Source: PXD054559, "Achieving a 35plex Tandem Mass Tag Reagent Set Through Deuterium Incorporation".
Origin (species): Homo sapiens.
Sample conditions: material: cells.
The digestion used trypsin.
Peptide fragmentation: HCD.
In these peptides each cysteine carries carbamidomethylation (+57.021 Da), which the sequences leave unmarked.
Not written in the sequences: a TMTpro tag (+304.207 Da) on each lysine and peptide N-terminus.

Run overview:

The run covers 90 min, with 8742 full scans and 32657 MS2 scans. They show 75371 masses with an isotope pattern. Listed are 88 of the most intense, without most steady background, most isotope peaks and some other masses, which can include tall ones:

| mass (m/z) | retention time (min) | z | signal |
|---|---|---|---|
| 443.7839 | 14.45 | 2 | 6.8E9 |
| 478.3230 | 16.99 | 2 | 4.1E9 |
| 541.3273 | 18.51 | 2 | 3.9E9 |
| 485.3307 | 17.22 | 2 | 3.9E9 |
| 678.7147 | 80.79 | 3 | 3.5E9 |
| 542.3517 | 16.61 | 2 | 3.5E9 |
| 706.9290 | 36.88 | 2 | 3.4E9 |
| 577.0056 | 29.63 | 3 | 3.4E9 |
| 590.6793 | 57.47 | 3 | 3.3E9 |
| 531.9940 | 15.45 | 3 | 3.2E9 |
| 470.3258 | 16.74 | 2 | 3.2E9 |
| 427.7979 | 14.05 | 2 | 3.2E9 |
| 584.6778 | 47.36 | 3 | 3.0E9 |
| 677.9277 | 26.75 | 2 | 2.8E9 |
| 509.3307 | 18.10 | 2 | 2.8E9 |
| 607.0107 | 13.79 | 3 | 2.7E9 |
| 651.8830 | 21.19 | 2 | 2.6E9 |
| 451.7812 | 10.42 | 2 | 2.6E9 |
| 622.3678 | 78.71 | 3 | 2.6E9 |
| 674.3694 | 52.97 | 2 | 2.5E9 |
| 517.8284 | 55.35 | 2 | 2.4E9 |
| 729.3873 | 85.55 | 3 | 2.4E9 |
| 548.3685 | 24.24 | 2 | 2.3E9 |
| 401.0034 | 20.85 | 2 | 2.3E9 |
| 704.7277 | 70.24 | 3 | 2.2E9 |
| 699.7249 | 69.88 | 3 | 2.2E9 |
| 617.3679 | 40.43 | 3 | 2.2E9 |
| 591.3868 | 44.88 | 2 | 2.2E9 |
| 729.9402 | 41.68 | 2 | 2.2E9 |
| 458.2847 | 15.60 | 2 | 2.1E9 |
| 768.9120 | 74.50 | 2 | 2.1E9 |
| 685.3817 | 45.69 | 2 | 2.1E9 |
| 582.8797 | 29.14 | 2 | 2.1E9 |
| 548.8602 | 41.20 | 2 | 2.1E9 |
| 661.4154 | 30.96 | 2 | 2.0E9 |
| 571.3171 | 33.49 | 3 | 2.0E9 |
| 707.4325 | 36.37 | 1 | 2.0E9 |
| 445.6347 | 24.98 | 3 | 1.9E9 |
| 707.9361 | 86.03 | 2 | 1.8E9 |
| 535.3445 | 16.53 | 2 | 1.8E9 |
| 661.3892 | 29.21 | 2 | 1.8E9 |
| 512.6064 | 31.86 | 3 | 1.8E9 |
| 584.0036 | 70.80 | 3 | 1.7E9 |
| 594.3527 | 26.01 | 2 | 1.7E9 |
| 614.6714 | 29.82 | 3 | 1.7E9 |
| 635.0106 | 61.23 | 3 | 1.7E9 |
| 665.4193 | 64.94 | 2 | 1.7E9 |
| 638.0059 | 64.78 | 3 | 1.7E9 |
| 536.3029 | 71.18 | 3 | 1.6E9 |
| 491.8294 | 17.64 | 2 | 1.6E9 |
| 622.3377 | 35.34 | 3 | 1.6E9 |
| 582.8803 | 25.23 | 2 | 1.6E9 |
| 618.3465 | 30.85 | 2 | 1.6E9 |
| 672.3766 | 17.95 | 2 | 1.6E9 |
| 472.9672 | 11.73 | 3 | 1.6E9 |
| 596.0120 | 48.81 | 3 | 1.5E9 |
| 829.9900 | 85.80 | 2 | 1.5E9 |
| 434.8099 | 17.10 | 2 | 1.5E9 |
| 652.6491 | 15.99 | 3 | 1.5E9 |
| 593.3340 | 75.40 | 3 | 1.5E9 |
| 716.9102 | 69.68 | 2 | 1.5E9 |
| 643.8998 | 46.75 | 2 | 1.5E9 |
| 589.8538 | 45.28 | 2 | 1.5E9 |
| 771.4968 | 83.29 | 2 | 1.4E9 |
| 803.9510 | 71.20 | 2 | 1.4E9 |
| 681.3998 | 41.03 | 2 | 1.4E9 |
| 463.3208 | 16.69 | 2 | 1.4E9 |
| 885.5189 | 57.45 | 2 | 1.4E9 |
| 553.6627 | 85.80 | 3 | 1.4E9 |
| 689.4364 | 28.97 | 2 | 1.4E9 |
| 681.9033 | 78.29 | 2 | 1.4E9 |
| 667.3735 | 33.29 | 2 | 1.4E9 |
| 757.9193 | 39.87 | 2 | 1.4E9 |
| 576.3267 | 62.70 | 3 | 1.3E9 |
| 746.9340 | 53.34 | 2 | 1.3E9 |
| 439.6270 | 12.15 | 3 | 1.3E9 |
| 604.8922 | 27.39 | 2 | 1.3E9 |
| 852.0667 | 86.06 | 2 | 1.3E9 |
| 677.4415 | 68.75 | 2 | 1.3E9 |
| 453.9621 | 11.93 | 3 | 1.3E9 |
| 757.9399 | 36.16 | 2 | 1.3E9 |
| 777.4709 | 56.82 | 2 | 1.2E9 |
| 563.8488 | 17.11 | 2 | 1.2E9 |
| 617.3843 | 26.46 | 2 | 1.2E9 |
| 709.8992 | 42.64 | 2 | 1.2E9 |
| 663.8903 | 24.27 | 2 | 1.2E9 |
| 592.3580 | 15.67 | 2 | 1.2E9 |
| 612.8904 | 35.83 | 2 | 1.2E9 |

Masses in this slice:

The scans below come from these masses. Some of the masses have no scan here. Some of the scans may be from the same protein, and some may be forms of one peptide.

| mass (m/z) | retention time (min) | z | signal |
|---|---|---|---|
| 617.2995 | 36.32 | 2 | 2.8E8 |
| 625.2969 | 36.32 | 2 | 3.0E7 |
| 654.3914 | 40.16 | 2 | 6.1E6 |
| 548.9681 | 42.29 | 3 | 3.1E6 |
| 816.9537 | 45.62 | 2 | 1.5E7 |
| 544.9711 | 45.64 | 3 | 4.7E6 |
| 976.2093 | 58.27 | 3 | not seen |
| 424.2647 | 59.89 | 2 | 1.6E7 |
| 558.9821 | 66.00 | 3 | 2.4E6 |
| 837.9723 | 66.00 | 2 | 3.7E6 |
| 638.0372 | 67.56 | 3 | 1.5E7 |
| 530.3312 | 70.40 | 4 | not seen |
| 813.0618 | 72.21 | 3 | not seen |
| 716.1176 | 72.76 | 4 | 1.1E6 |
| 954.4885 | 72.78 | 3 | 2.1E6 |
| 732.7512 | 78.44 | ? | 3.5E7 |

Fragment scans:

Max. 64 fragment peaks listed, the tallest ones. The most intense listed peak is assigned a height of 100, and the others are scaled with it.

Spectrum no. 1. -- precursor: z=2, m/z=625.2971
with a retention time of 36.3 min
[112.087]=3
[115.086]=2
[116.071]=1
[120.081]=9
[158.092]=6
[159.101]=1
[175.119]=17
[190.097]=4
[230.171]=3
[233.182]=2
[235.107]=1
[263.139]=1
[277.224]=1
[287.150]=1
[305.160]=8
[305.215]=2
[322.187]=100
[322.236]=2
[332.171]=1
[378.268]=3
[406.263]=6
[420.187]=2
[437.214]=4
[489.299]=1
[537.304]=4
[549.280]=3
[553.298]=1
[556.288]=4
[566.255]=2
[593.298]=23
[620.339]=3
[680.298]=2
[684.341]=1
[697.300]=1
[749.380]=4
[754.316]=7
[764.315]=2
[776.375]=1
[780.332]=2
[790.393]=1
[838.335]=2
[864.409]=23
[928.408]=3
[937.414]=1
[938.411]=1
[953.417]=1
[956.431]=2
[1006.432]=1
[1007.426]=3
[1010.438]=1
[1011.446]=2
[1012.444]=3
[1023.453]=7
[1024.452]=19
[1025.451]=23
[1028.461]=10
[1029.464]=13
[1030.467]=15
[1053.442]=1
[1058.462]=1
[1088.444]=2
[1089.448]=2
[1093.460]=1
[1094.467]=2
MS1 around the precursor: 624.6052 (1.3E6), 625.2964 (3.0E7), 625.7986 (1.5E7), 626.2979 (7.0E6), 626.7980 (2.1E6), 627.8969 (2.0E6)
Assigned peaks:
175.119	y1 +R
322.187	y2 +F
437.214	y3 +D
566.255	y4 +E
697.300	y5 +M
406.263	b1 +T
553.298	b2 +M[Oxidation]
684.341	b3 +M
928.408	b5 +ED
158.092	y1-NH3
305.160	y2-NH3
420.187	y3-NH3
780.332	y6-CH4SO
489.299	b2-CH4SO
620.339	b3-CH4SO
749.380	b4-CH4SO
864.409	b5-CH4SO
378.268	a1
593.298	p-CH4SO²⁺
112.087	immonium R-NH3
120.081	immonium F
305.215	whole tag
Candidates:
1. TM[Oxidation]MEDFR (0.90)
2. TMM[Oxidation]EDFR (0.05)

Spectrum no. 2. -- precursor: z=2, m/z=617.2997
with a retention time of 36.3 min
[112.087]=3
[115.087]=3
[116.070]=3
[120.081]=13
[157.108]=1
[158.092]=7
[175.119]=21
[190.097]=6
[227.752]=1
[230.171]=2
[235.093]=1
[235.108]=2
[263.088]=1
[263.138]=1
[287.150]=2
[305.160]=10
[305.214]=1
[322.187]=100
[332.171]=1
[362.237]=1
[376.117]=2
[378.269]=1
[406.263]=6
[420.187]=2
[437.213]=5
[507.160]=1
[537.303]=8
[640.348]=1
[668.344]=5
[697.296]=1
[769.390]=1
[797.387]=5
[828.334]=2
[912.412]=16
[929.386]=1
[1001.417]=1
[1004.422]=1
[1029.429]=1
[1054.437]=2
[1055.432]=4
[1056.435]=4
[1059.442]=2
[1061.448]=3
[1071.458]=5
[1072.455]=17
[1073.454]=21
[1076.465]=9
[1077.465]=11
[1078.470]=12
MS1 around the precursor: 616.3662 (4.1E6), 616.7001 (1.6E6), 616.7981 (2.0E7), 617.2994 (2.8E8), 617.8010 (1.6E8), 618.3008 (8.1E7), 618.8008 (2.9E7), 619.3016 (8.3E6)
Relative to scan 1, this peptide measures about 15.99 Da lighter. The peaks in common include scan 1's b1, y1, y2, y3 and y5. Shifted by that mass: scan 1's b2 to 537.303, b3 to 668.344, b5 to 912.412.
Assigned peaks:
175.119	y1 +R
322.187	y2 +F
437.213	y3 +D
697.296	y5 +ME
828.334	y6 +M
406.263	b1 +T
537.303	b2 +M
668.344	b3 +M
797.387	b4 +E
912.412	b5 +D
157.108	y1-H2O
158.092	y1-NH3
305.160	y2-NH3
420.187	y3-NH3
378.269	a1
640.348	a3
769.390	a4
235.093	int. MM-CO
263.088	int. MM
376.117	int. MED
507.160	int. MMED
112.087	immonium R-NH3
120.081	immonium F
305.214	whole tag
Candidates:
1. TMMEDFR (0.99)

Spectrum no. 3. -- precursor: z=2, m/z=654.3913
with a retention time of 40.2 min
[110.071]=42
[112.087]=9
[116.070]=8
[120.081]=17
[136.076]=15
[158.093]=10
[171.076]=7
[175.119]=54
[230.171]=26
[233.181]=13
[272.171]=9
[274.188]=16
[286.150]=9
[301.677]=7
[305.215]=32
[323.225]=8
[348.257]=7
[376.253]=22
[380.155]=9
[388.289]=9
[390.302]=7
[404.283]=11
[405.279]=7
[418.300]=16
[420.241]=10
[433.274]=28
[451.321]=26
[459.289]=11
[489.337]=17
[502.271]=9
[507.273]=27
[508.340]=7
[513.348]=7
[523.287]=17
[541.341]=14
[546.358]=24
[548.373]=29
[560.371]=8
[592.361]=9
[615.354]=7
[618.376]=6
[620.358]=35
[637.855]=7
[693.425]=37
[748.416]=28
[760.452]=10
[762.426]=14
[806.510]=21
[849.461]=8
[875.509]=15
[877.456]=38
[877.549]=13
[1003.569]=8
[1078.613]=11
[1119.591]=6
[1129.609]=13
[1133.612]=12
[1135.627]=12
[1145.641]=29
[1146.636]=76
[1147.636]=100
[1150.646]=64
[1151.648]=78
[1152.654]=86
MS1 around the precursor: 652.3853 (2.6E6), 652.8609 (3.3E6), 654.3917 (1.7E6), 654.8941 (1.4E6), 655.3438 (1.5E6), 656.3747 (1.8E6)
Assigned peaks:
175.119	y1 +R
502.271	y4 +AQQ
615.354	y5 +L
762.426	y6 +F
875.509	y7 +L
433.274	b1 +Q
546.358	b2 +L
693.425	b3 +F
806.510	b4 +L
877.549	b5 +A
158.093	y1-NH3
286.150	y2-NH3
405.279	a1
112.087	immonium R-NH3
120.081	immonium F
305.215	whole tag
Candidates:
1. QLFLAQQR (0.99)

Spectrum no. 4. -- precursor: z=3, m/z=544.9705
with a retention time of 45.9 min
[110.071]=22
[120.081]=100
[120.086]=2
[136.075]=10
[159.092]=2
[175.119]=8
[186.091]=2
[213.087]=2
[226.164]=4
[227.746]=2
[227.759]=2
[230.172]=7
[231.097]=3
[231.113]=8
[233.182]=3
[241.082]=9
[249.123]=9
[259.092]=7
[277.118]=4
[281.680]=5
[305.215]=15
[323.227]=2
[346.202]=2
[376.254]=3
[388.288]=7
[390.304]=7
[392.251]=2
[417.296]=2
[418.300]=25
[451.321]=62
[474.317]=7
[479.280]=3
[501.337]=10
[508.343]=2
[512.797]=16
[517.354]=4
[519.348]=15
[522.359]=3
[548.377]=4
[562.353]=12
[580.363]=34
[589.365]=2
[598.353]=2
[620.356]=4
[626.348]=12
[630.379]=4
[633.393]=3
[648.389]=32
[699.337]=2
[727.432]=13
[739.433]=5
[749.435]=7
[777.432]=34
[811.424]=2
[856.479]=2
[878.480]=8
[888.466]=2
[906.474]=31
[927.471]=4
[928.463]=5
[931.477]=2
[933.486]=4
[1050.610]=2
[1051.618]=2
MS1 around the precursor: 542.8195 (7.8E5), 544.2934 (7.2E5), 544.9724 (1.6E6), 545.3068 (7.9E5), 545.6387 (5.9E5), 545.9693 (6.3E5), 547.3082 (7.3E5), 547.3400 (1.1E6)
Assigned peaks:
451.321	y1 +K
226.164	y1²⁺
580.363	y2 +E
727.432	y3 +F
856.479	y4 +E
418.300	b1 +I
519.348	b2 +T
648.389	b3 +E
777.432	b4 +E
906.474	b5 +E
562.353	y2-H2O
281.680	y2-H2O²⁺
501.337	b2-H2O
630.379	b3-H2O
888.466	b5-H2O
390.304	a1
749.435	a4
878.480	a5
213.087	int. TE-H2O
231.097	int. TE
241.082	int. EE-H2O
249.123	int. EF-CO
259.092	int. EE
277.118	int. EF
120.081	immonium F
305.215	whole tag
Candidates:
1. ITEEEFEK (0.99)

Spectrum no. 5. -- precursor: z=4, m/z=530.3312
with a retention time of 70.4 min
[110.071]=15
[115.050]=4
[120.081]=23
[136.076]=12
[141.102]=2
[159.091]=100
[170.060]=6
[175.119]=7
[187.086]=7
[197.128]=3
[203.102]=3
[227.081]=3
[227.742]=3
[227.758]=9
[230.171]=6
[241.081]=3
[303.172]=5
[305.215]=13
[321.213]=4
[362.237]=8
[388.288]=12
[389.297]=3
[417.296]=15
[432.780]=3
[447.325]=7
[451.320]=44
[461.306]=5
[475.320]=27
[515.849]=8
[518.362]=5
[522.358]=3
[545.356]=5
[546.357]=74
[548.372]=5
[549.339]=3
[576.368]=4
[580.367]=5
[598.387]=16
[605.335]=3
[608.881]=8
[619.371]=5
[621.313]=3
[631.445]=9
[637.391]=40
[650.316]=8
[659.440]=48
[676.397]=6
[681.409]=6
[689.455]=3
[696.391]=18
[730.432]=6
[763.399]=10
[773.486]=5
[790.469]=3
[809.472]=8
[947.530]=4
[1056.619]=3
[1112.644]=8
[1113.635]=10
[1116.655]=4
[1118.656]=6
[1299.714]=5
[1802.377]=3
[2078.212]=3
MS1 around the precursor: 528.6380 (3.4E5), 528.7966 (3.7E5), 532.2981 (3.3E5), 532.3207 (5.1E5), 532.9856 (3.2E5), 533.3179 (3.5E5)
Assigned peaks:
451.320	y1 +K
598.387	y2 +F
515.849	y3²⁺ +K
580.367	y4²⁺ +E
608.881	y5²⁺ +G
637.391	y6²⁺ +G
730.432	y7²⁺ +W
362.237	b1 +G
475.320	b2 +I
546.357	b3 +A
659.440	b4 +L
447.325	a2
518.362	a3
631.445	a4
115.050	int. GG
619.371	int. GEK
676.397	int. GGEK
120.081	immonium F
159.091	immonium W
305.215	whole tag
Candidates:
1. GIALWGGEKFK (0.90)

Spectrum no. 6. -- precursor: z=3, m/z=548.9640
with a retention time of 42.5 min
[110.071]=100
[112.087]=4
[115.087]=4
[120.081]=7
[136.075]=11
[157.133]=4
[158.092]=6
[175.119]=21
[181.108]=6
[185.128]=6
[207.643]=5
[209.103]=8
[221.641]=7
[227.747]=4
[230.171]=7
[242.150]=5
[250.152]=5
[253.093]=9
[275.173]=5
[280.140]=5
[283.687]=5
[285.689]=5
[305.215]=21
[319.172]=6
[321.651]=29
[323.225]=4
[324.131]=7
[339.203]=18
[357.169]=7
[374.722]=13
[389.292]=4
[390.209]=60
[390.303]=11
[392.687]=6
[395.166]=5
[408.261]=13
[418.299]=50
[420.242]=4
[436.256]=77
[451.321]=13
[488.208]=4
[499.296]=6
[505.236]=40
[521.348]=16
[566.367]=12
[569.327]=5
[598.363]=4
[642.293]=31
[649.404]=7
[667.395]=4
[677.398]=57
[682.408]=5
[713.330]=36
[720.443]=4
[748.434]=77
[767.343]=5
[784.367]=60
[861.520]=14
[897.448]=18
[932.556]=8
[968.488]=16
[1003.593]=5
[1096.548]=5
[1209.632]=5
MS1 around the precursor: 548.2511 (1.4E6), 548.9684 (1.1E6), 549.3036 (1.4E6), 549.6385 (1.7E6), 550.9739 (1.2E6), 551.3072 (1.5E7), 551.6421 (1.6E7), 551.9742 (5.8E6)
Assigned peaks:
175.119	y1 +R
319.172	y3 +GS
390.209	y4 +A
505.236	y5 +D
642.293	y6 +H
321.651	y6²⁺
713.330	y7 +A
357.169	y7²⁺
784.367	y8 +A
392.687	y8²⁺
897.448	y9 +L
968.488	y10 +A
1096.548	y11 +Q
1209.632	y12 +L
436.256	b1 +M
677.398	b3 +LQ
748.434	b4 +A
861.520	b5 +L
932.556	b6 +A
1003.593	b7 +A
158.092	y1-NH3
488.208	y5-NH3
767.343	y8-NH3
408.261	a1
521.348	a2
649.404	a3
720.443	a4
157.133	int. AL-CO
181.108	int. AH-CO
185.128	int. AL
209.103	int. AH
242.150	int. LQ
253.093	int. HD
280.140	int. AAH
324.131	int. AHD
395.166	int. AAHD
110.071	immonium H
112.087	immonium R-NH3
305.215	whole tag
Candidates:
1. MLQALAAHDAGSR (0.99)

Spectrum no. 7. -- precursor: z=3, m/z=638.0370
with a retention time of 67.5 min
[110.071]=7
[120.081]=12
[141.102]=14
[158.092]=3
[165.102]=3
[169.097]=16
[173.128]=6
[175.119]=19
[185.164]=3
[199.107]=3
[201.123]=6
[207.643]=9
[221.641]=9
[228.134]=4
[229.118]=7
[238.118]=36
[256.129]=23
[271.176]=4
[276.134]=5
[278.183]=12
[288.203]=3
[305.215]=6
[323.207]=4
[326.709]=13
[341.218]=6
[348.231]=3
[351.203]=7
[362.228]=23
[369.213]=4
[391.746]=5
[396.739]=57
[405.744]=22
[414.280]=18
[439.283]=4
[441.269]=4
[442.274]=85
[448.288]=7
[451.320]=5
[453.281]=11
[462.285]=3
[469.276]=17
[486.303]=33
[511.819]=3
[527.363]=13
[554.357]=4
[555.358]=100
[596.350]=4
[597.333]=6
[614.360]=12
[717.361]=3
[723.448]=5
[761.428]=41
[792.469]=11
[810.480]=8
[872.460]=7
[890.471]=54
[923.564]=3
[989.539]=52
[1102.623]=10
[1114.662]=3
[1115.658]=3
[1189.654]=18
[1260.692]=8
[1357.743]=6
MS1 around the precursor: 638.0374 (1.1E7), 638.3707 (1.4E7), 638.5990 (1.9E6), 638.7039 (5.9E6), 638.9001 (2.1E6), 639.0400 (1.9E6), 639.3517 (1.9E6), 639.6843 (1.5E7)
Assigned peaks:
175.119	y1 +R
288.203	y2 +L
486.303	y4 +PT
614.360	y5 +Q
761.428	y6 +F
890.471	y7 +E
989.539	y8 +V
1102.623	y9 +I
1189.654	y10 +S
1260.692	y11 +A
1357.743	y12 +P
442.274	b1 +H
221.641	b1²⁺
555.358	b2 +L
278.183	b2²⁺
326.709	b3²⁺ +P
723.448	b4 +A
362.228	b4²⁺
810.480	b5 +S
405.744	b5²⁺
923.564	b6 +I
462.285	b6²⁺
511.819	b7²⁺ +V
158.092	y1-NH3
271.176	y2-NH3
469.276	y4-NH3
596.350	y5-H2O
597.333	y5-NH3
872.460	y7-H2O
792.469	b5-H2O
396.739	b5-H2O²⁺
453.281	b6-H2O²⁺
414.280	a1
527.363	a2
141.102	int. PA-CO
169.097	int. PA
173.128	int. SI-CO
199.107	int. PT
201.123	int. SI
229.118	int. VE
238.118	int. PAS-H2O
256.129	int. PAS
276.134	int. FQ
369.213	int. LPAS
110.071	immonium H
120.081	immonium F
305.215	whole tag
Candidates:
1. HLPASIVEFQPTLR (0.99)

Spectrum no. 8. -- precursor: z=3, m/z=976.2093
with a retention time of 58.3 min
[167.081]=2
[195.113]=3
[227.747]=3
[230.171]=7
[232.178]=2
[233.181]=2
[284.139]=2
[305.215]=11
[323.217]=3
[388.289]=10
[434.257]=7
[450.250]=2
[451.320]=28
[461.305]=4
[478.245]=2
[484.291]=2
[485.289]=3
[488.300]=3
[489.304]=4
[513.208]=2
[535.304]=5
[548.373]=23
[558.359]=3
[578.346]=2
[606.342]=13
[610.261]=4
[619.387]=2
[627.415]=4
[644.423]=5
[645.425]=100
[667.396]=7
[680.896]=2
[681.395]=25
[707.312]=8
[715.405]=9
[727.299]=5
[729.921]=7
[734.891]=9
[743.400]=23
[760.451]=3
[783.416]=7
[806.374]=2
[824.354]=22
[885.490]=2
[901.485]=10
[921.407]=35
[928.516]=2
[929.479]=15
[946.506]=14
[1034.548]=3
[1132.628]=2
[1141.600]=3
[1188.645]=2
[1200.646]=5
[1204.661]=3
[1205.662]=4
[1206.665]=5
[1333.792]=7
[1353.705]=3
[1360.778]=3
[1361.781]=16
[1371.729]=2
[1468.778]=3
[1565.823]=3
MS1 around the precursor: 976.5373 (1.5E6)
Assigned peaks:
451.320	y1 +K
548.373	y2 +P
645.425	y3 +P
323.217	y3²⁺
760.451	y4 +D
1371.729	y9
1468.778	y10 +P
734.891	y10²⁺
1565.823	y11 +P
783.416	y11²⁺
434.257	b1 +E
535.304	b2 +T
606.342	b3 +A
743.400	b4 +H
929.479	b5 +W
1361.781	b6 +K
681.395	b6²⁺
729.921	b7²⁺ +P
1034.548	b12²⁺
1141.600	b14²⁺ +VD
627.415	y3-H2O
1353.705	y9-H2O
578.346	a3
715.405	a4
901.485	a5
1333.792	a6
195.113	int. PP
284.139	int. PW
478.245	int. PPPW
513.208	int. PWND
610.261	int. PPWND
619.387	int. WK
707.312	int. PPPWND
727.299	int. PWNDVD
305.215	whole tag
Candidates:
1. ETAHWKPPPWNDVDPPK (0.99)

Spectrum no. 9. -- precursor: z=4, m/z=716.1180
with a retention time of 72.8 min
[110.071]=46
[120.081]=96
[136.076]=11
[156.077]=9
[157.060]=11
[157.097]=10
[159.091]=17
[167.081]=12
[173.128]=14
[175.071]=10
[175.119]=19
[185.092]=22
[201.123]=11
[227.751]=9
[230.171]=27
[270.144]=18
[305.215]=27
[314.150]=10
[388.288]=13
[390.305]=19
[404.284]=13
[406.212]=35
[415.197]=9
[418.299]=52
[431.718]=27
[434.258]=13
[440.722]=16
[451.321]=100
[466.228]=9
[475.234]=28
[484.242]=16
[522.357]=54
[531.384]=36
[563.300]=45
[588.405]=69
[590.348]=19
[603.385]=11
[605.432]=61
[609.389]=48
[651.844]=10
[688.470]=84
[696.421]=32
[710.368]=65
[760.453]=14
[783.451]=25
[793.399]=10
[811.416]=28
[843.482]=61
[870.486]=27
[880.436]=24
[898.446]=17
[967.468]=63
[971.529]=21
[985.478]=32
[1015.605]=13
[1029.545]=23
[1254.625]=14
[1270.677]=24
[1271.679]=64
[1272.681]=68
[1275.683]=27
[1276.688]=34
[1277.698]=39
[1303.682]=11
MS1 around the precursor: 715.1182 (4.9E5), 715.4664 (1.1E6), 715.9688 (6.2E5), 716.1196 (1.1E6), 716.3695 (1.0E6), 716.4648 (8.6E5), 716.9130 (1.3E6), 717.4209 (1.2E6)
Assigned peaks:
451.321	y1 +K
522.357	y2 +A
609.389	y3 +S
696.421	y4 +S
783.451	y5 +S
870.486	y6 +S
971.529	y7 +T
651.844	y10²⁺ +PSF
434.258	b1 +E
563.300	b2 +E
710.368	b3 +F
811.416	b4 +T
898.446	b5 +S
985.478	b6 +S
793.399	b4-H2O
880.436	b5-H2O
967.468	b6-H2O
1254.625	b9-H2O
120.081	immonium F
305.215	whole tag
Candidates:
1. EEFTSSLSSLSSPSFTSSSSAK (0.99)
Further peaks fit a co-eluting peptide: VADIGLAAWGR (2+), giving y1 175.119, b3 590.348, b5 760.453, y8 843.482, b8 1015.605, y10 1029.545

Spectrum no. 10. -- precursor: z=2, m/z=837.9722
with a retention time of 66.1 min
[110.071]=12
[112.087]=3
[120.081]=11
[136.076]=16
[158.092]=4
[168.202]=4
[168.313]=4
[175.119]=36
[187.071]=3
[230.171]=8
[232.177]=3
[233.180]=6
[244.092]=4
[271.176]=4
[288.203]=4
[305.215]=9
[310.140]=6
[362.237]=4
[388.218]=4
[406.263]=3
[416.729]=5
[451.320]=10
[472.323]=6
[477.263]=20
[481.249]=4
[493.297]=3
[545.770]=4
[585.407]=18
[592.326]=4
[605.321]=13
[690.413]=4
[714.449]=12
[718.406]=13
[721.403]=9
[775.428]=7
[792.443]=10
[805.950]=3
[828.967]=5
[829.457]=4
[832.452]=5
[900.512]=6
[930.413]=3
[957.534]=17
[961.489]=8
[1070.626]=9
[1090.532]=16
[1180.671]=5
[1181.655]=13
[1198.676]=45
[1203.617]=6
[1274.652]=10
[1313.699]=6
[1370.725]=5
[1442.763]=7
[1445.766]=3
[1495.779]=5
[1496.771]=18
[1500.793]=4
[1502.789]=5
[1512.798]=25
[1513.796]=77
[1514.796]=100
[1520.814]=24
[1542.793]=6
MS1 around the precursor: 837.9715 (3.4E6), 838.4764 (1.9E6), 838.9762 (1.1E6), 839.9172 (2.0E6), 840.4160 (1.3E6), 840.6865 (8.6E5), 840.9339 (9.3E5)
Assigned peaks:
175.119	y1 +R
288.203	y2 +L
472.323	y4 +AL
585.407	y5 +L
714.449	y6 +E
900.512	y8 +GE
957.534	y9 +G
1070.626	y10 +L
1198.676	y11 +Q
1313.699	y12 +D
362.237	b1 +G
477.263	b2 +D
605.321	b3 +Q
718.406	b4 +L
775.428	b5 +G
832.452	b6 +G
961.489	b7 +E
1090.532	b8 +E
1203.617	b9 +L
1274.652	b10 +A
158.092	y1-NH3
271.176	y2-NH3
1180.671	y11-H2O
1181.655	y11-NH3
690.413	a4
828.967	p-H2O²⁺
829.457	p-NH3²⁺
187.071	int. GE
244.092	int. DQ
112.087	immonium R-NH3
305.215	whole tag
Candidates:
1. GDQLGGEELALLR (0.99)

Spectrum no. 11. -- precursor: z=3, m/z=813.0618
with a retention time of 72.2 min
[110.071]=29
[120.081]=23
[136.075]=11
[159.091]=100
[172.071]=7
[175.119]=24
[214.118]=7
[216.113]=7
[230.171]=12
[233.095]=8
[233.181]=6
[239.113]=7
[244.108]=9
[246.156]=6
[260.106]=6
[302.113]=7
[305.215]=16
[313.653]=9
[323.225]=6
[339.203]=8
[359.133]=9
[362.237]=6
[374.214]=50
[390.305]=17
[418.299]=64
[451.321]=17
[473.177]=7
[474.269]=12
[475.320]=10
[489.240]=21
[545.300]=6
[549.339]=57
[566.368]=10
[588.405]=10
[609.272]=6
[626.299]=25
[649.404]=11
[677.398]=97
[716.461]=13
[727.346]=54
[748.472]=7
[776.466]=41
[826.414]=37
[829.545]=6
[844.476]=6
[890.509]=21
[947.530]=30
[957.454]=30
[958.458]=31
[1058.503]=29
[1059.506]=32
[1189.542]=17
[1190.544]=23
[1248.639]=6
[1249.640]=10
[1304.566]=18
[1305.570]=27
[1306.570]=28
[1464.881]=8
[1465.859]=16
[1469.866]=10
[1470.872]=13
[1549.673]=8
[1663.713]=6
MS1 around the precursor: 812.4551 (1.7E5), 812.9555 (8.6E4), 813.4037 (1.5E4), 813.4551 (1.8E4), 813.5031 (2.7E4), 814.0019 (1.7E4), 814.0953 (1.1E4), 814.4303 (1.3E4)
Assigned peaks:
175.119	y1 +R
246.156	y2 +A
374.214	y3 +Q
489.240	y4 +D
626.299	y5 +H
313.653	y5²⁺
727.346	y6 +T
826.414	y7 +V
957.454	y8 +M
1058.503	y9 +T
1189.542	y10 +M
1304.566	y11 +D
418.299	b1 +I
549.339	b2 +M
677.398	b3 +Q
776.466	b4 +V
890.509	b5 +N
947.530	b6 +G
1248.639	b8 +WD
609.272	y5-NH3
390.305	a1
649.404	a3
748.472	a4
172.071	int. NG
214.118	int. VN
216.113	int. GW-CO
233.095	int. MT
239.113	int. TH
244.108	int. GW
260.106	int. MQ
302.113	int. WD
359.133	int. GWD
473.177	int. NGWD
110.071	immonium H
159.091	immonium W
305.215	whole tag
958.458	y8 iso1
1059.506	y9 iso1
1190.544	y10 iso1
1305.570	y11 iso1
1306.570	y11 iso2
Candidates:
1. IMQVNGWDMTMVTHDQAR (0.99)

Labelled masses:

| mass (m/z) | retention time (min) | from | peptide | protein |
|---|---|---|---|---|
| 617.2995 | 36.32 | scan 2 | TMMEDFR | EIF3B |
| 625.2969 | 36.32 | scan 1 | TM[Oxidation]MEDFR (site uncertain) | EIF3B |
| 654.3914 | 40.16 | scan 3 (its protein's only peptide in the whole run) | QLFLAQQR | PIGO (rests on one peptide) |
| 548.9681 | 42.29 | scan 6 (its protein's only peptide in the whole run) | MLQALAAHDAGSR | CUL9 (rests on one peptide) |
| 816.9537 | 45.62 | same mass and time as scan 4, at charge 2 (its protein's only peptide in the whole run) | ITEEEFEK | DDX55 (rests on one peptide) |
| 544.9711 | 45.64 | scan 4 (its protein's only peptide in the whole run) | ITEEEFEK | DDX55 (rests on one peptide) |
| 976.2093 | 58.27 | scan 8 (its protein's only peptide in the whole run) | ETAHWKPPPWNDVDPPK | NDUFS2 (rests on one peptide) |
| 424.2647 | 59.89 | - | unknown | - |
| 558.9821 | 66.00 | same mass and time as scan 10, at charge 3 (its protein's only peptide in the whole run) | GDQLGGEELALLR | TNFAIP8L1 (rests on one peptide) |
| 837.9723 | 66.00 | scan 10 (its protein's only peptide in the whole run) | GDQLGGEELALLR | TNFAIP8L1 (rests on one peptide) |
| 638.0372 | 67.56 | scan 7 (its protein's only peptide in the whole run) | HLPASIVEFQPTLR | COG1 (rests on one peptide) |
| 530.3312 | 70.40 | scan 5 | GIALWGGEKFK | EIF3B |
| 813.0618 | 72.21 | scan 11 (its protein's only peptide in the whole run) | IMQVNGWDMTMVTHDQAR | TAX1BP3 (rests on one peptide) |
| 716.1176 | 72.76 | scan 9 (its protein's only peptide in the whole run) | EEFTSSLSSLSSPSFTSSSSAK | SKI (rests on one peptide) |
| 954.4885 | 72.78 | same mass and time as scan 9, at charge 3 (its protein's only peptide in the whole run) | EEFTSSLSSLSSPSFTSSSSAK | SKI (rests on one peptide) |
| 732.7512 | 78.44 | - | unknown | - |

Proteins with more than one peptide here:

- Scans 1, 2 and 5: 2 peptides of Eukaryotic translation initiation factor 3 subunit B (EIF3B, P55884). These scans cover residues 356-366 and 752-758 of its 814 residues.